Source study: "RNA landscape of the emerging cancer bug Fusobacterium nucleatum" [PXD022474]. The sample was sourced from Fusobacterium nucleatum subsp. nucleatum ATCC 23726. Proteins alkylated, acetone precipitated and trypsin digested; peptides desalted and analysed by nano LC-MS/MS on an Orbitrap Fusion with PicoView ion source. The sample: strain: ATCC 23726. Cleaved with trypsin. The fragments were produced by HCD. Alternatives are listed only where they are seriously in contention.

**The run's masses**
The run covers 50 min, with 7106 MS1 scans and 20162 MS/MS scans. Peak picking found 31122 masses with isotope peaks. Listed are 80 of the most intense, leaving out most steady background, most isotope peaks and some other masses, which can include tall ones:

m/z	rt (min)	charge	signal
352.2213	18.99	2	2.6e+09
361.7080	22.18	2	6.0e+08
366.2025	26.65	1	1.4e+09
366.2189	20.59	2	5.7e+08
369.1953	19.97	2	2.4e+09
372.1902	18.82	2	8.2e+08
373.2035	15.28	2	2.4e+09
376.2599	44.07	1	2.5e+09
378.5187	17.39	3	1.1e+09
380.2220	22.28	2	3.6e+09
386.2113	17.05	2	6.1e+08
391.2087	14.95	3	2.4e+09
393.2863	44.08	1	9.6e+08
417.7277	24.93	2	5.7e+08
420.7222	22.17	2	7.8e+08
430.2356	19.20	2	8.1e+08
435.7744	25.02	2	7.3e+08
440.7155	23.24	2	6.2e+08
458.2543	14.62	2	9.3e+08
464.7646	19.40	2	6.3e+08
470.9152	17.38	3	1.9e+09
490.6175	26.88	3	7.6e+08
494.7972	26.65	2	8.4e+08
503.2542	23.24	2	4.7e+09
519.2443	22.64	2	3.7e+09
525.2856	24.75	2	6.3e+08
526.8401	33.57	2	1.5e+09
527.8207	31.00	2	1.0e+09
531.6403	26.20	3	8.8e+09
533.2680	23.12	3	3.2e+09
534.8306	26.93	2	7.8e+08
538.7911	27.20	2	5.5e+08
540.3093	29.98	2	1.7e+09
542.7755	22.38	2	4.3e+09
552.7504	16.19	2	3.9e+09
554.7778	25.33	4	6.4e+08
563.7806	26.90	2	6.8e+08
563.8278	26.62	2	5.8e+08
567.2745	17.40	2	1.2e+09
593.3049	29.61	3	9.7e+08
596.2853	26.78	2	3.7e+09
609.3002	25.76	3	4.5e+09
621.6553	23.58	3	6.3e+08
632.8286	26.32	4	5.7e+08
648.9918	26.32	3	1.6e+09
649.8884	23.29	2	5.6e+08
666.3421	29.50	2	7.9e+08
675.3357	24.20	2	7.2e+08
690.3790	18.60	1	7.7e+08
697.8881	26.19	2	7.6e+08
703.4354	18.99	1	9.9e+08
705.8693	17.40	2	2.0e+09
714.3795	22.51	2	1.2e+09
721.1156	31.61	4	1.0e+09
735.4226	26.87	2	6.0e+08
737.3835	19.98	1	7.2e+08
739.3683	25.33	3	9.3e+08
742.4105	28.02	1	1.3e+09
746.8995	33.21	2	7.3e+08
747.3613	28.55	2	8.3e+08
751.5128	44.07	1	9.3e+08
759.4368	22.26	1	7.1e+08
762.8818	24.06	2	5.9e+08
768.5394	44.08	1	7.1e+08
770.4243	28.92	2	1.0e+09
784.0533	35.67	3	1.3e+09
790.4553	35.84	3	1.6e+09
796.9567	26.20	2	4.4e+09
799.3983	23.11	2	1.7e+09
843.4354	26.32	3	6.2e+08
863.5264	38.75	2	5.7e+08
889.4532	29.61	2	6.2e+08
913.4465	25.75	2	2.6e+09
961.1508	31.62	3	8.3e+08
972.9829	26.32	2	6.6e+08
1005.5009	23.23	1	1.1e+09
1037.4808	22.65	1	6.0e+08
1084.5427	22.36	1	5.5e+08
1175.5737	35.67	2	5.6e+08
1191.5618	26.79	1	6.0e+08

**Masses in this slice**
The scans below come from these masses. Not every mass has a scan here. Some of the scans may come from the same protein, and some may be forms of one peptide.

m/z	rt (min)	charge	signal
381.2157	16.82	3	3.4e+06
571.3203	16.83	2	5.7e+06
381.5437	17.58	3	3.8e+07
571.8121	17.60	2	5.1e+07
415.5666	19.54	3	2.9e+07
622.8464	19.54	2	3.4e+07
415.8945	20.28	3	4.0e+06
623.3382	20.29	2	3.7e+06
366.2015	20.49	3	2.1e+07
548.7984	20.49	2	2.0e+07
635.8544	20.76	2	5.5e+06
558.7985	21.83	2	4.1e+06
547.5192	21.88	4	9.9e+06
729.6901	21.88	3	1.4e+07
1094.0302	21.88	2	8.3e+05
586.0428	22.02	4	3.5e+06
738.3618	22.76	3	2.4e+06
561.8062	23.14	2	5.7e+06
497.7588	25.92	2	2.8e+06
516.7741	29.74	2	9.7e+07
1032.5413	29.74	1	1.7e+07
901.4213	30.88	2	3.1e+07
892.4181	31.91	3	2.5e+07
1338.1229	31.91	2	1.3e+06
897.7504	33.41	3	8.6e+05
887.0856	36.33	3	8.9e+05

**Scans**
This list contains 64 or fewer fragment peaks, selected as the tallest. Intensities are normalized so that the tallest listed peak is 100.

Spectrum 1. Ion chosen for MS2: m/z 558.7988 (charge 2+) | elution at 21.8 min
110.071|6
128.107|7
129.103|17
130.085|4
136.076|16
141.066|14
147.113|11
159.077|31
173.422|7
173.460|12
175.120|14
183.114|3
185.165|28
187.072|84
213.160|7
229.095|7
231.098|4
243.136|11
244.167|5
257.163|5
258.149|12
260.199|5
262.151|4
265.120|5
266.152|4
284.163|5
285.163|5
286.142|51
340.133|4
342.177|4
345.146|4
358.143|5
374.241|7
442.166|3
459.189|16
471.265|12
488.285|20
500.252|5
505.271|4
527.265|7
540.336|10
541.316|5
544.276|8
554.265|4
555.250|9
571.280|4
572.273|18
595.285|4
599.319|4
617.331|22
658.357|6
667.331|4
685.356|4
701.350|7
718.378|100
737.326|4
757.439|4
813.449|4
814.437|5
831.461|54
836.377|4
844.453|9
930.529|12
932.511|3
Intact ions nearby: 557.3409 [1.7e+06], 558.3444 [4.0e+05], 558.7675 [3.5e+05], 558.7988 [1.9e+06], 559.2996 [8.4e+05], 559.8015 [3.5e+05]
Match: GEVITENNIK (almost certain)
Fragment ions:
  129.103 y1-H2O
  130.085 y1-NH3
  147.113 y1
  159.077 a2
  185.165 internal VI-CO
  187.072 b2
  213.160 internal VI
  229.095 internal NN
  231.098 internal TE
  258.149 a3
  260.199 y2
  286.142 b3
  342.177 internal NNI
  374.241 y3
  459.189 internal TENN
  471.265 y4-NH3
  488.285 y4
  599.319 y5-H2O
  617.331 y5
  701.350 y6-NH3
  718.378 y6
  813.449 y7-H2O
  814.437 y7-NH3
  831.461 y7
  930.529 y8

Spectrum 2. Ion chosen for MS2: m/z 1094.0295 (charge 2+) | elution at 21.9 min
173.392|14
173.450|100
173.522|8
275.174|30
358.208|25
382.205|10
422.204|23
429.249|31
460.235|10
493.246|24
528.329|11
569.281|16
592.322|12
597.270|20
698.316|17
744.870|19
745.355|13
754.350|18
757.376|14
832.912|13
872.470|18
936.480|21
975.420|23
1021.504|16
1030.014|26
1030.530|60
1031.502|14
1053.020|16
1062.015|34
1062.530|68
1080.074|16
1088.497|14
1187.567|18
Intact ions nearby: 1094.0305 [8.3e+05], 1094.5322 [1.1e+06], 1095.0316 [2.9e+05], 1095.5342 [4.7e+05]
Match: SGLSDHTM[Oxidation]GHLVATTAVAM[Oxidation]GAK (highly likely)
Fragment ions:
  275.174 y3
  422.204 y4
  429.249 y5-CH4SO
  493.246 y5
  592.322 y6
  597.270 b6
  698.316 b7
  936.480 y10

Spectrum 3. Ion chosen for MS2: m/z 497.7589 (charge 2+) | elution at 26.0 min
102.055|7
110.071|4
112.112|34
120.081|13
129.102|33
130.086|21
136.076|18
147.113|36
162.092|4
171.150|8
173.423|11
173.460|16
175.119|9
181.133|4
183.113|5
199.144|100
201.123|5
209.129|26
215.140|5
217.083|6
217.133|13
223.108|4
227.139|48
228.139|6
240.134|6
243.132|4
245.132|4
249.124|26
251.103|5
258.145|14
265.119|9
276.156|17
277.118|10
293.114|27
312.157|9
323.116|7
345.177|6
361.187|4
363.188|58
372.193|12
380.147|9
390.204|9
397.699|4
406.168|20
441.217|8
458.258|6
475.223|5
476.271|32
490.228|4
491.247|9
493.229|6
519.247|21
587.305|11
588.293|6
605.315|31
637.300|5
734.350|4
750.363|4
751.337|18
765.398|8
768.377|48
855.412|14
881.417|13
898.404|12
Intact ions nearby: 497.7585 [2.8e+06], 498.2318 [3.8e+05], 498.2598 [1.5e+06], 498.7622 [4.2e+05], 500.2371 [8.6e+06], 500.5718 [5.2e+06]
Match: [Delta:H(2)C(2)]-ISYEISEK (highly likely)
Fragment ions:
  102.055 imm. E
  112.112 a1
  129.102 y1-H2O
  130.086 y1-NH3
  136.076 imm. Y
  147.113 y1
  183.113 internal IS-H2O
  199.144 a2
  201.123 internal IS
  209.129 b2-H2O
  215.140 internal EI-CO
  217.083 internal SE
  223.108 internal SY-CO
  227.139 b2
  243.132 internal EI
  251.103 internal SY
  258.145 y2-H2O
  265.119 internal YE-CO
  276.156 y2
  293.114 internal YE
  345.177 y3-H2O
  363.188 y3
  372.193 b3-H2O
  380.147 internal SYE
  390.204 b3
  458.258 y4-H2O
  476.271 y4
  491.247 a4
  493.229 internal SYEI
  519.247 b4
  587.305 y5-H2O
  588.293 y5-NH3
  605.315 y5
  750.363 y6-H2O
  768.377 y6
  855.412 y7

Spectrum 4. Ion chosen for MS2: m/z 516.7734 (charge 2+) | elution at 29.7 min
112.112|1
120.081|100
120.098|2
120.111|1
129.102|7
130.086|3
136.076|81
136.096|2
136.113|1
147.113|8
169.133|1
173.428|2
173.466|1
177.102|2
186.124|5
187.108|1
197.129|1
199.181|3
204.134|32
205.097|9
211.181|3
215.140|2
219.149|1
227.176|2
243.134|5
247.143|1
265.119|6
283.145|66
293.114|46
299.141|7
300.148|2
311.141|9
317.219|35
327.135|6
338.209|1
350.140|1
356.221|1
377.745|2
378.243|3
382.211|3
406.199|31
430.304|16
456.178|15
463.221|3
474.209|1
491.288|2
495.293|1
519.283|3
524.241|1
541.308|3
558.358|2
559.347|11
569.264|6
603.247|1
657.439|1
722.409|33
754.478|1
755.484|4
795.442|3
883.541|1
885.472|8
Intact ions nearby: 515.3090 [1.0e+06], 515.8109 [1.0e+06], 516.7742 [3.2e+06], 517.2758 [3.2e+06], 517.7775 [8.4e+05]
Match: FYYEIIGK (almost certain)
Fragment ions:
  120.081 imm. F
  129.102 y1-H2O
  130.086 y1-NH3
  136.076 imm. Y
  147.113 y1
  186.124 y2-H2O
  187.108 y2-NH3
  199.181 internal II-CO
  204.134 y2
  215.140 internal EI-CO
  227.176 internal II
  243.134 internal EI
  265.119 internal YE-CO
  283.145 a2
  293.114 internal YE
  299.141 internal YY-CO
  311.141 b2
  317.219 y3
  327.135 internal YY
  338.209 internal EII-H2O
  356.221 internal EII
  406.199 internal YEI
  430.304 y4
  456.178 internal YYE
  474.209 b3
  519.283 internal YEII
  559.347 y5
  569.264 internal YYEI
  603.247 b4
  722.409 y6
  885.472 y7

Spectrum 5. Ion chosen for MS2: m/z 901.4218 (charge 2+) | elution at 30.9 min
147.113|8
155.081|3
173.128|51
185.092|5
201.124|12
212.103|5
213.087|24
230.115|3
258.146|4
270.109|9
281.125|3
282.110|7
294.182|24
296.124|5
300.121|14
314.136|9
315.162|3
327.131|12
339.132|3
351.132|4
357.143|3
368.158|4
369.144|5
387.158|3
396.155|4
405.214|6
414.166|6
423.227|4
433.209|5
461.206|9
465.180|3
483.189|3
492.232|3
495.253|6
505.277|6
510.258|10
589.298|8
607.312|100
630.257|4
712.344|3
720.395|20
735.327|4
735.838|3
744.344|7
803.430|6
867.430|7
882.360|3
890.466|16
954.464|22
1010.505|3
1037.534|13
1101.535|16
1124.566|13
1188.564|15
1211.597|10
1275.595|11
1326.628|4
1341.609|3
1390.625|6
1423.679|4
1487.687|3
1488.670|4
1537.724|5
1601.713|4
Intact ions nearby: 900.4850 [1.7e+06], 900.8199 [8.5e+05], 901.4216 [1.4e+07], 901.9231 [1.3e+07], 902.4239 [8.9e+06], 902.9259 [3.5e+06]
Match: SIGGPDSSFSM[Oxidation]LPSEFK (almost certain)
Fragment ions:
  147.113 y1
  155.081 internal GP
  173.128 a2
  185.092 internal PS
  201.124 b2
  212.103 internal GGP
  213.087 internal PD
  258.146 b3
  270.109 internal GPD
  282.110 internal PDS-H2O
  294.182 y2
  296.124 internal PSE-H2O
  300.121 internal PDS
  314.136 internal PSE
  327.131 internal GGPD
  357.143 internal GPDS
  405.214 y3-H2O
  423.227 y3
  461.206 internal PSEF
  510.258 y4
  589.298 y5-H2O
  607.312 y5
  712.344 y13-CH4SO 2+
  720.395 y6
  744.344 y13 2+
  803.430 y7-CH4SO
  867.430 y7
  890.466 y8-CH4SO
  954.464 y8
  1037.534 y9-CH4SO
  1101.535 y9
  1124.566 y10-CH4SO
  1188.564 y10
  1211.597 y11-CH4SO
  1275.595 y11
  1326.628 y12-CH4SO
  1390.625 y12
  1423.679 y13-CH4SO
  1487.687 y13
  1537.724 y15-CH4SO
  1601.713 y15

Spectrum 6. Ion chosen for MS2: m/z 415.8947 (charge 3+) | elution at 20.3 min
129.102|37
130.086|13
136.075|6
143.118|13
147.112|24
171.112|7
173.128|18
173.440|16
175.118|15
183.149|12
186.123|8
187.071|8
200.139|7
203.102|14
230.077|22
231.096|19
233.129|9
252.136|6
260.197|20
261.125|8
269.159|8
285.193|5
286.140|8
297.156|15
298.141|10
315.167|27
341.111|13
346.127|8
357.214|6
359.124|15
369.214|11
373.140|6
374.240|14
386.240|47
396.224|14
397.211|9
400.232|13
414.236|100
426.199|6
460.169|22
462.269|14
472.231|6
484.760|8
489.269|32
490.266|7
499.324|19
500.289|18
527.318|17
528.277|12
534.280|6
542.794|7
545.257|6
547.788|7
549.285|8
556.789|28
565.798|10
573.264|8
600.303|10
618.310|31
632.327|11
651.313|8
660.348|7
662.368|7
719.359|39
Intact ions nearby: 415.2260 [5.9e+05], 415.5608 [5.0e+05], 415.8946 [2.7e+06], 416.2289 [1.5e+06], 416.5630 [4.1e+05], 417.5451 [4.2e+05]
Compared with scan 1, the neutral mass is about 129.08 Da heavier. The peaks in common include scan 1's y1, y2 and y3.
Match: KGEVITEN[Deamidated]NIK (highly likely)
Fragment ions:
  129.102 y1-H2O
  130.086 y1-NH3
  147.112 y1
  186.123 b2
  187.071 internal GE
  203.102 internal TE-CO
  230.077 internal N[Deamidated]N
  231.096 internal TE
  260.197 y2
  286.140 internal GEV
  297.156 b3-H2O
  298.141 b3-NH3
  315.167 b3
  346.127 internal TEN[Deamidated]
  357.214 y3-NH3
  374.240 y3
  386.240 a4
  396.224 b4-H2O
  397.211 b4-NH3
  414.236 b4
  460.169 internal TEN[Deamidated]N
  489.269 y4
  499.324 a5
  527.318 b5
  600.303 y5-H2O
  618.310 y5
  719.359 y6

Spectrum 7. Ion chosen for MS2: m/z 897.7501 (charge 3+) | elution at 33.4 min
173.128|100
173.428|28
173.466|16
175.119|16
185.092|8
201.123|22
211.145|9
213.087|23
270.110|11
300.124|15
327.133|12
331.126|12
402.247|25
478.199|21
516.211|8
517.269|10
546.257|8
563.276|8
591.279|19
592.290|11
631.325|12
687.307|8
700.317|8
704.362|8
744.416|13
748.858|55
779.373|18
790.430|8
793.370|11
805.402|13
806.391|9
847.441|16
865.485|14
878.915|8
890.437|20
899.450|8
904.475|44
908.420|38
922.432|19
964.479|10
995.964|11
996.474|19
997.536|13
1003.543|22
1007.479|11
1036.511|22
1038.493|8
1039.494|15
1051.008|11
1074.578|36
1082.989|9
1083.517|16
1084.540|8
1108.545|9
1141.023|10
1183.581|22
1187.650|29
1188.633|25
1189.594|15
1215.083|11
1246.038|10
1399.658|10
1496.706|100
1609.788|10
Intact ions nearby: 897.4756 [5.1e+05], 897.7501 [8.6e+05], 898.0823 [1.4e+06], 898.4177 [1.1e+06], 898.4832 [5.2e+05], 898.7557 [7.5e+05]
Compared with scan 5, this peptide measures about 889.40 Da heavier. Recurring here: that scan's b2. Shifted by that mass: that scan's y1 to 1036.511 (y8 here), y2 to 1183.581 (y9 here), y4 to 1399.658 (y11 here), y5 to 1496.706 (y12 here), y6 to 1609.788 (y13 here).
Match: SIGGPDSSFSM[Oxidation]LPSEFKEM[Dioxidation]VDNIR (highly likely)
Fragment ions:
  173.128 a2
  175.119 y1
  185.092 internal PS
  201.123 b2
  211.145 internal LP
  213.087 internal PD
  270.110 internal GPD
  402.247 y3
  517.269 y4
  592.290 y9 2+
  748.858 y12 2+
  779.373 y6
  805.402 y13 2+
  878.915 y14 2+
  890.437 y15-CH4SO 2+
  908.420 y7
  922.432 y15 2+
  995.964 y16 2+
  996.474 y16 2+ M+1
  1007.479 y17-CH4SO 2+
  1036.511 y8
  1039.494 y17 2+
  1082.989 y18 2+
  1183.581 y9
  1399.658 y11
  1496.706 y12
  1609.788 y13

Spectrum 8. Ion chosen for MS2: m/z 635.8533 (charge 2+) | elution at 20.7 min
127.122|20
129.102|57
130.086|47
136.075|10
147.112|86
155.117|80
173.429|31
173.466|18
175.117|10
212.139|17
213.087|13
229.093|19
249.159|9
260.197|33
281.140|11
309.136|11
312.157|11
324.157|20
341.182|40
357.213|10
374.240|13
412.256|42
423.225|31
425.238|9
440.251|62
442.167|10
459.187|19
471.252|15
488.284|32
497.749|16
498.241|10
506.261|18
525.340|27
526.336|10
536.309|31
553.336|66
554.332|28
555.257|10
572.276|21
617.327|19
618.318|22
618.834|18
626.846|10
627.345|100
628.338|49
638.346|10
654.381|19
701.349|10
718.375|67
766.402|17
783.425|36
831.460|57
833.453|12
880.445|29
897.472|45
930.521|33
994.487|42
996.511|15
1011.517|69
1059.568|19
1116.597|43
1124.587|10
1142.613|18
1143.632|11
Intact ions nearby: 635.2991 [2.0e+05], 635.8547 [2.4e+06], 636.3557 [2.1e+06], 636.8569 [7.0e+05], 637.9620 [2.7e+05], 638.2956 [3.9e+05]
Compared with scan 6, this peptide measures about 25.03 Da heavier. The peaks in common include scan 6's y1, y2 and y3.
Match: [Delta:H(2)C(2)]-KGEVITENNIK (highly likely)
Fragment ions:
  127.122 a1
  129.102 y1-H2O
  130.086 y1-NH3
  147.112 y1
  155.117 b1
  212.139 b2
  229.093 internal NN
  260.197 y2
  324.157 b3-NH3
  341.182 b3
  357.213 y3-NH3
  374.240 y3
  412.256 a4
  423.225 b4-NH3
  440.251 b4
  459.187 internal TENN
  471.252 y4-NH3
  488.284 y4
  497.749 b9-NH3 2+
  506.261 b9 2+
  525.340 a5
  536.309 b5-NH3
  553.336 b5
  617.327 y5
  626.846 prec-H2O 2+
  627.345 prec-NH3 2+
  654.381 b6
  701.349 y6-NH3
  718.375 y6
  766.402 b7-NH3
  783.425 b7
  831.460 y7
  880.445 b8-NH3
  897.472 b8
  930.521 y8
  994.487 b9-NH3
  1011.517 b9
  1059.568 y9
  1116.597 y10
  1124.587 b10

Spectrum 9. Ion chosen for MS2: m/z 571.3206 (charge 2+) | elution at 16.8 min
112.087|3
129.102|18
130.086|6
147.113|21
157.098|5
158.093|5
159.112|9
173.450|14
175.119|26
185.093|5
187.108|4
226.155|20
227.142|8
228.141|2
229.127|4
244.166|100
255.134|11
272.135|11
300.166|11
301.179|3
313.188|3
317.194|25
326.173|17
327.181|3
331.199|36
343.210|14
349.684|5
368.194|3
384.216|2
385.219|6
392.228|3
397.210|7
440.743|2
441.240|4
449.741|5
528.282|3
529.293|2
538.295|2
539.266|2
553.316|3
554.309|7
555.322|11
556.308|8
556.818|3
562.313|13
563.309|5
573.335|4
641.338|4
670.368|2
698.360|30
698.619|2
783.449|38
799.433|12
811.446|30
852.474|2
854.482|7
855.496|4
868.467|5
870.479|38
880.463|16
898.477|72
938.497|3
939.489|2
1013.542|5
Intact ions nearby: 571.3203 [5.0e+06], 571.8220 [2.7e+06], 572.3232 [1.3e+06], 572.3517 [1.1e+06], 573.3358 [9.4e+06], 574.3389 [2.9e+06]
Match: SVRPSNGISPK (almost certain)
Fragment ions:
  112.087 imm. R-NH3
  129.102 y1-H2O
  130.086 y1-NH3
  147.113 y1
  157.098 internal PS-CO
  159.112 a2
  185.093 internal PS
  187.108 b2
  226.155 y2-H2O
  227.142 y2-NH3
  244.166 y2
  313.188 y3-H2O
  331.199 y3
  343.210 b3
  349.684 b7 2+
  449.741 b9 2+
  562.313 prec-H2O 2+
  641.338 b6
  670.368 a7
  698.360 b7
  783.449 a8
  799.433 y8
  811.446 b8
  870.479 a9
  880.463 b9-H2O
  898.477 b9

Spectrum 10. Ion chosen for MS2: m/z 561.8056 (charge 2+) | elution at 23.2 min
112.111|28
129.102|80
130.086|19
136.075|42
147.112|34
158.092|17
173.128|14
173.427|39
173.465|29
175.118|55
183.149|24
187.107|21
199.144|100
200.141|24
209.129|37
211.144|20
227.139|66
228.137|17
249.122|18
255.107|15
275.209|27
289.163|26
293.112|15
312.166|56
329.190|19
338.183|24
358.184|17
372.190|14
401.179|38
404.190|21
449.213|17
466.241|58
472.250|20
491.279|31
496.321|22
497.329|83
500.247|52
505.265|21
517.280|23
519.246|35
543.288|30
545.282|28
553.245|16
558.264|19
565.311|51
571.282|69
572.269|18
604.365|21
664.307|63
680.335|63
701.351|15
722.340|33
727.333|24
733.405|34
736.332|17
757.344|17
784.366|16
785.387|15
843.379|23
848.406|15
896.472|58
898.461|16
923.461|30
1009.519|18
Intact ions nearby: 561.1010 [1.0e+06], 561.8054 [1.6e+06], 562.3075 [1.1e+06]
Match: no peptide assigned

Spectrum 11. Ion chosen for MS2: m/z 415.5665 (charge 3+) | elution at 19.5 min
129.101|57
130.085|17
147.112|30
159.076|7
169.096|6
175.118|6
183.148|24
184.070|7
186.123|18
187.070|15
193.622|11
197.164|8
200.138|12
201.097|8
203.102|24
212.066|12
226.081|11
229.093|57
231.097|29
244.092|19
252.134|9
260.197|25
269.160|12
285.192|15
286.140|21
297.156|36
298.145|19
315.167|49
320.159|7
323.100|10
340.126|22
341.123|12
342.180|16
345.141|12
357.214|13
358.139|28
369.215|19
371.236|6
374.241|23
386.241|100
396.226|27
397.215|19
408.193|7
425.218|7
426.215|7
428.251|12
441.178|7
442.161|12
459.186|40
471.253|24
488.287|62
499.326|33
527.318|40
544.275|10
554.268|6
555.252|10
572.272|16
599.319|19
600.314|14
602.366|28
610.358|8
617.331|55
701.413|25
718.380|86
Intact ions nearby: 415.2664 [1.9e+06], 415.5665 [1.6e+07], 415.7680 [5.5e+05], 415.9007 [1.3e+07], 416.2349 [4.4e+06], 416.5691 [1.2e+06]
Relative to scan 6, the neutral mass is about 0.98 Da lighter. Shared peaks include that scan's b2, b3, b5, y1, y2 and y3. Shifted by that mass: that scan's y4 to 488.287, y5 to 617.331, y6 to 718.380.
Match: KGEVITENNIK (almost certain)
Fragment ions:
  129.101 y1-H2O
  130.085 y1-NH3
  147.112 y1
  159.076 internal GE-CO
  169.096 b2-NH3
  186.123 b2
  187.070 internal GE
  201.097 internal NN-CO
  203.102 internal TE-CO
  226.081 internal EN-H2O
  229.093 internal NN
  231.097 internal TE
  244.092 internal EN
  260.197 y2
  286.140 internal GEV
  297.156 b3-H2O
  298.145 b3-NH3
  315.167 b3
  340.126 internal ENN-H2O
  342.180 internal NNI
  345.141 internal TEN
  357.214 y3-NH3
  358.139 internal ENN
  374.241 y3
  396.226 b4-H2O
  397.215 b4-NH3
  459.186 internal TENN
  471.253 y4-NH3
  488.287 y4
  499.326 a5
  527.318 b5
  599.319 y5-H2O
  610.358 b6-H2O
  617.331 y5
  718.380 y6

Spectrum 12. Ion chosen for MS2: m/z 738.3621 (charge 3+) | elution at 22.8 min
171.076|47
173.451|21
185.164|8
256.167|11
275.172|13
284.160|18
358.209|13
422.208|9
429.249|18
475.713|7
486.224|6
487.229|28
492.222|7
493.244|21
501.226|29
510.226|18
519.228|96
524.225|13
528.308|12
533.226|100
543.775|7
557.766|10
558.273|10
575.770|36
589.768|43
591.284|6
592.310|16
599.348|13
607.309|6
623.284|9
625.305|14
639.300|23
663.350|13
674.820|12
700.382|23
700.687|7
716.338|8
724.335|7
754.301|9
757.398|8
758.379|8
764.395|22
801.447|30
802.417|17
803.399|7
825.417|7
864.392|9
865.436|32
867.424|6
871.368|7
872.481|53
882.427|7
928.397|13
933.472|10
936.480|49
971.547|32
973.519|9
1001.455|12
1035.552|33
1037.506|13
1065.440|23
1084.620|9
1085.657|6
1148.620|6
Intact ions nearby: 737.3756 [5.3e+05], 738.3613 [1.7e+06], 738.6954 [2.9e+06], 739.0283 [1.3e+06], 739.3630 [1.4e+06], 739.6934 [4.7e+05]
Match: [Acetyl]-SGLSDHTMGHLVATTAVAM[Oxidation]GAK (less likely)
Fragment ions:
  275.172 y3
  358.209 y4-CH4SO
  422.208 y4
  429.249 y5-CH4SO
  493.244 y5
  524.225 b10-H2O 2+
  533.226 b10 2+
  589.768 b11 2+
  592.310 y6
  599.348 y7-CH4SO
  639.300 b12 2+
  663.350 y7
  674.820 b13 2+
  716.338 b14-H2O 2+
  764.395 y8
  801.447 y9-CH4SO
  865.436 y9
  871.368 b8
  872.481 y10-CH4SO
  928.397 b9
  936.480 y10
  971.547 y11-CH4SO
  1035.552 y11
  1065.440 b10
  1148.620 y12

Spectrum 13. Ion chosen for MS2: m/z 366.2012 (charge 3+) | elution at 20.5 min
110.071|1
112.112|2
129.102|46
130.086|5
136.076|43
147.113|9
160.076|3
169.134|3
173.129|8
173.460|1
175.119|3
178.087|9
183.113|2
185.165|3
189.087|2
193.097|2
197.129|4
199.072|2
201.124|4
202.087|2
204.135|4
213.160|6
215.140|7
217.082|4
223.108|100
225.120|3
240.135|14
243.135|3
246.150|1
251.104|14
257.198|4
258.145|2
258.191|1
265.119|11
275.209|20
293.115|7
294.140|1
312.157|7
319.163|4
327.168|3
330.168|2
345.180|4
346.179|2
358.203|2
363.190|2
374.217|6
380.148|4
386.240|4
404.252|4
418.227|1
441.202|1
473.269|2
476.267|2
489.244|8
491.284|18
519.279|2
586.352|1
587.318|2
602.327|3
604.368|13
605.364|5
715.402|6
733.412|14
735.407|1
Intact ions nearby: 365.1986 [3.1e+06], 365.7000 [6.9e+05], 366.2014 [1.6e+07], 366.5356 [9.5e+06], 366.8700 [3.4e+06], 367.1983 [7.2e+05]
Match: ISYEISEKK (almost certain)
Fragment ions:
  129.102 y1-H2O
  130.086 y1-NH3
  136.076 imm. Y
  147.113 y1
  173.129 a2
  183.113 b2-H2O
  201.124 b2
  257.198 y2-H2O
  275.209 y2
  312.157 internal EIS-H2O
  327.168 internal SEK-H2O
  330.168 internal EIS
  345.180 internal SEK
  346.179 b3-H2O
  358.203 y6-H2O 2+
  380.148 internal SYE
  386.240 y3-H2O
  404.252 y3
  473.269 y4-H2O
  491.284 y4
  586.352 y5-H2O
  604.368 y5
  715.402 y6-H2O
  733.412 y6

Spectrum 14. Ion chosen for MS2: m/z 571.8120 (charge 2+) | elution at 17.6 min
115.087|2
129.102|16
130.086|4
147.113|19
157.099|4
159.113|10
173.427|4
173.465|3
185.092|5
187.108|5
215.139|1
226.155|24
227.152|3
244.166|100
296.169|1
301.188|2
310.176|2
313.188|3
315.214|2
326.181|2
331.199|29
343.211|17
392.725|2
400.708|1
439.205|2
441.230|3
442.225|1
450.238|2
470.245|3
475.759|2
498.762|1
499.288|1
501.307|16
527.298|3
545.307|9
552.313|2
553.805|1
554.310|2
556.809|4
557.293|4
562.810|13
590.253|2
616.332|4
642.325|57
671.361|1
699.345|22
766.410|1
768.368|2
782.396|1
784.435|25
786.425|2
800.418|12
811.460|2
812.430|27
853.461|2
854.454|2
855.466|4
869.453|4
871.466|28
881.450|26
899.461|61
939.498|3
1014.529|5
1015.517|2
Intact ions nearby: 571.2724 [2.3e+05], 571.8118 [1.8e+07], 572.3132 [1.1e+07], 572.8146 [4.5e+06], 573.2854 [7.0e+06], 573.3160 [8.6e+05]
Relative to scan 9, the neutral mass is about 0.98 Da heavier. Shared peaks include scan 9's b2, b3, y1, y2 and y3. Shifted by that mass, divided by the ion's charge: scan 9's b6 to 642.325, b7 to 699.345, b8 to 812.430, b9 to 899.461, b9 2+ to 450.238.
Match: SVRPSN[Deamidated]GISPK (almost certain)
Fragment ions:
  129.102 y1-H2O
  130.086 y1-NH3
  147.113 y1
  157.099 internal PS-CO
  159.113 a2
  185.092 internal PS
  187.108 b2
  226.155 y2-H2O
  244.166 y2
  313.188 y3-H2O
  315.214 a3
  326.181 b3-NH3
  331.199 y3
  343.211 b3
  441.230 b9-H2O 2+
  450.238 b9 2+
  498.762 b10 2+
  501.307 y5
  527.298 b5
  562.810 prec-H2O 2+
  616.332 y6
  642.325 b6
  699.345 b7
  784.435 a8
  800.418 y8
  812.430 b8
  871.466 a9
  881.450 b9-H2O
  899.461 b9
  939.498 y9-NH3

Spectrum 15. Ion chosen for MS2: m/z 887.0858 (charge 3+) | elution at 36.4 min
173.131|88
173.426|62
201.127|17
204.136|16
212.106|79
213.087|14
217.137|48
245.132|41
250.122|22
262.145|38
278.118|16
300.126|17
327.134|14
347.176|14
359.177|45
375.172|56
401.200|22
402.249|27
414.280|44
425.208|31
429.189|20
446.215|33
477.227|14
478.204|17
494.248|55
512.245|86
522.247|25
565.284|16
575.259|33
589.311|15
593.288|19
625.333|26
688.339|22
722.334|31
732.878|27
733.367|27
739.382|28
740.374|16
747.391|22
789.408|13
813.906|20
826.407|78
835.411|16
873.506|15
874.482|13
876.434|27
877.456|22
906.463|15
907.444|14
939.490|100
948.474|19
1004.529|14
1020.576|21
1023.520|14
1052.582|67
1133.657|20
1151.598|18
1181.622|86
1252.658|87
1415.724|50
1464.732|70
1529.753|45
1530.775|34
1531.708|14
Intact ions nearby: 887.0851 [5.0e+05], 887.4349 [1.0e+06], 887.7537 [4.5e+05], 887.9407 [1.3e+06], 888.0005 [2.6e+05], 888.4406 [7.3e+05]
Against scan 7, this peptide measures about 31.99 Da lighter. Shared peaks include scan 7's b2 and y3. Shifted by that mass: that scan's y6 to 747.391, y7 to 876.434, y8 to 1004.529, y9 to 1151.598, y12 to 1464.732.
Match: SIGGPDSSFSM[Oxidation]LPSEFKEMVDNIR (highly likely)
Fragment ions:
  173.131 a2
  201.127 b2
  402.249 y3
  494.248 y8-NH3 2+
  732.878 y12 2+
  747.391 y6
  789.408 y13 2+
  876.434 y7
  1004.529 y8
  1151.598 y9
  1464.732 y12
Probably co-isolated: FPNYAEILSNISYDK (2+), giving b2 245.132, y2 262.145, b3 359.177, y3 425.208, y7 826.407, b7 835.411, y8 939.490, y10 1181.622, y11 1252.658, y12 1415.724

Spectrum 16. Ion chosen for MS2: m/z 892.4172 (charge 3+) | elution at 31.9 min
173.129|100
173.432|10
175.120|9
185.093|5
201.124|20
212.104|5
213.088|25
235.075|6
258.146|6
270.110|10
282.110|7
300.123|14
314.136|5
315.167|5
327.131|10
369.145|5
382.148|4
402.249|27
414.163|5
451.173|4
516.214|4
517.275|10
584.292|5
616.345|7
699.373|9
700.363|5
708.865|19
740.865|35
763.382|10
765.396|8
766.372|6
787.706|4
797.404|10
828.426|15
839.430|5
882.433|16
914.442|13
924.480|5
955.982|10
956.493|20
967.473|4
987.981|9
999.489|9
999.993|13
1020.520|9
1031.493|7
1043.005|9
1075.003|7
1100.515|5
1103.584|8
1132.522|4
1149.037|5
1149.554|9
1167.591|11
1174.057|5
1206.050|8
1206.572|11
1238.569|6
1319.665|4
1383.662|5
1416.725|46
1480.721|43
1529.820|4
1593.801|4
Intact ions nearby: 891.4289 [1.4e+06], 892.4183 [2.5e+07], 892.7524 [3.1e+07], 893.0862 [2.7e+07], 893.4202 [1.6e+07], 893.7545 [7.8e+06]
Relative to scan 15, this peptide measures about 15.99 Da heavier. Shared peaks include that scan's b2 and y3. Shifted by that mass, divided by the ion's charge: scan 15's y6 to 763.382, y8 to 1020.520, y9 to 1167.591, y12 to 1480.721, y12 2+ to 740.865.
Match: SIGGPDSSFSM[Oxidation]LPSEFKEM[Oxidation]VDNIR (almost certain)
Fragment ions:
  173.129 a2
  175.120 y1
  185.093 internal PS
  201.124 b2
  212.104 internal GGP
  213.088 internal PD
  235.075 internal SM[Oxidation]
  258.146 b3
  270.110 internal GPD
  282.110 internal PDS-H2O
  300.123 internal PDS
  314.136 internal PSE
  315.167 b4
  327.131 internal GGPD
  382.148 internal FSM[Oxidation]
  402.249 y3
  517.275 y4
  584.292 y9 2+
  616.345 y5
  708.865 y12-CH4SO 2+
  740.865 y12 2+
  763.382 y6
  797.404 y13 2+
  828.426 y7-CH4SO
  914.442 y15 2+
  987.981 y16 2+
  999.489 y17-CH4SO 2+
  999.993 y17-CH4SO 2+ M+1
  1020.520 y8
  1031.493 y17 2+
  1043.005 y18-CH4SO 2+
  1075.003 y18 2+
  1100.515 y19-CH4SO 2+
  1103.584 y9-CH4SO
  1132.522 y19 2+
  1167.591 y9
  1319.665 y11-CH4SO
  1383.662 y11
  1416.725 y12-CH4SO
  1480.721 y12
  1593.801 y13

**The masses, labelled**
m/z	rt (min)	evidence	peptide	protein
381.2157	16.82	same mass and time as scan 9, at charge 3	SVRPSNGISPK	pseI
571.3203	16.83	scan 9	SVRPSNGISPK	pseI
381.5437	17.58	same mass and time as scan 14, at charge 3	SVRPSN[Deamidated]GISPK	pseI
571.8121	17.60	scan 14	SVRPSN[Deamidated]GISPK	pseI
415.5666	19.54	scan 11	KGEVITENNIK	pseI
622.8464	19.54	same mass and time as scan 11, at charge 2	KGEVITENNIK	pseI
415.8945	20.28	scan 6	KGEVITEN[Deamidated]NIK	pseI
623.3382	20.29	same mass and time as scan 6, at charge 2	KGEVITEN[Deamidated]NIK	pseI
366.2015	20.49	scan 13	ISYEISEKK	pseI
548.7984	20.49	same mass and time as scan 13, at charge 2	ISYEISEKK	pseI
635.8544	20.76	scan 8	[Delta:H(2)C(2)]-KGEVITENNIK	pseI
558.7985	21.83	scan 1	GEVITENNIK	pseI
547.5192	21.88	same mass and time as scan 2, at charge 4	SGLSDHTM[Oxidation]GHLVATTAVAM[Oxidation]GAK	pseI
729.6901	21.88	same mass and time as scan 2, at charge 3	SGLSDHTM[Oxidation]GHLVATTAVAM[Oxidation]GAK	pseI
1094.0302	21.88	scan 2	SGLSDHTM[Oxidation]GHLVATTAVAM[Oxidation]GAK	pseI
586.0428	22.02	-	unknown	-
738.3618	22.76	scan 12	[Acetyl]-SGLSDHTMGHLVATTAVAM[Oxidation]GAK (only a guess)	pseI, if the peptide is right
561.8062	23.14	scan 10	unknown	-
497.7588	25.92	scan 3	[Delta:H(2)C(2)]-ISYEISEK	pseI
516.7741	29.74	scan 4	FYYEIIGK	pseI
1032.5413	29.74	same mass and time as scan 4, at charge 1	FYYEIIGK	pseI
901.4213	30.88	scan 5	SIGGPDSSFSM[Oxidation]LPSEFK	pseI
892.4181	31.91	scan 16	SIGGPDSSFSM[Oxidation]LPSEFKEM[Oxidation]VDNIR	pseI
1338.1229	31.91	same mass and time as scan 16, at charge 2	SIGGPDSSFSM[Oxidation]LPSEFKEM[Oxidation]VDNIR	pseI
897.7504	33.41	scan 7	SIGGPDSSFSM[Oxidation]LPSEFKEM[Dioxidation]VDNIR	pseI
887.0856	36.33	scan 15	SIGGPDSSFSM[Oxidation]LPSEFKEMVDNIR	pseI

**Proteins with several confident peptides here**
- Scans 1, 2, 3, 4, 5, 6, 7, 8, 9, 11, 13, 14, 15 and 16: 9 peptides of Pseudaminic acid synthase (pseI, D5RFF8). These scans cover residues 366-387, 398-421, 430-438 and 456-485 of its 508 residues. Scan 12 may belong here too.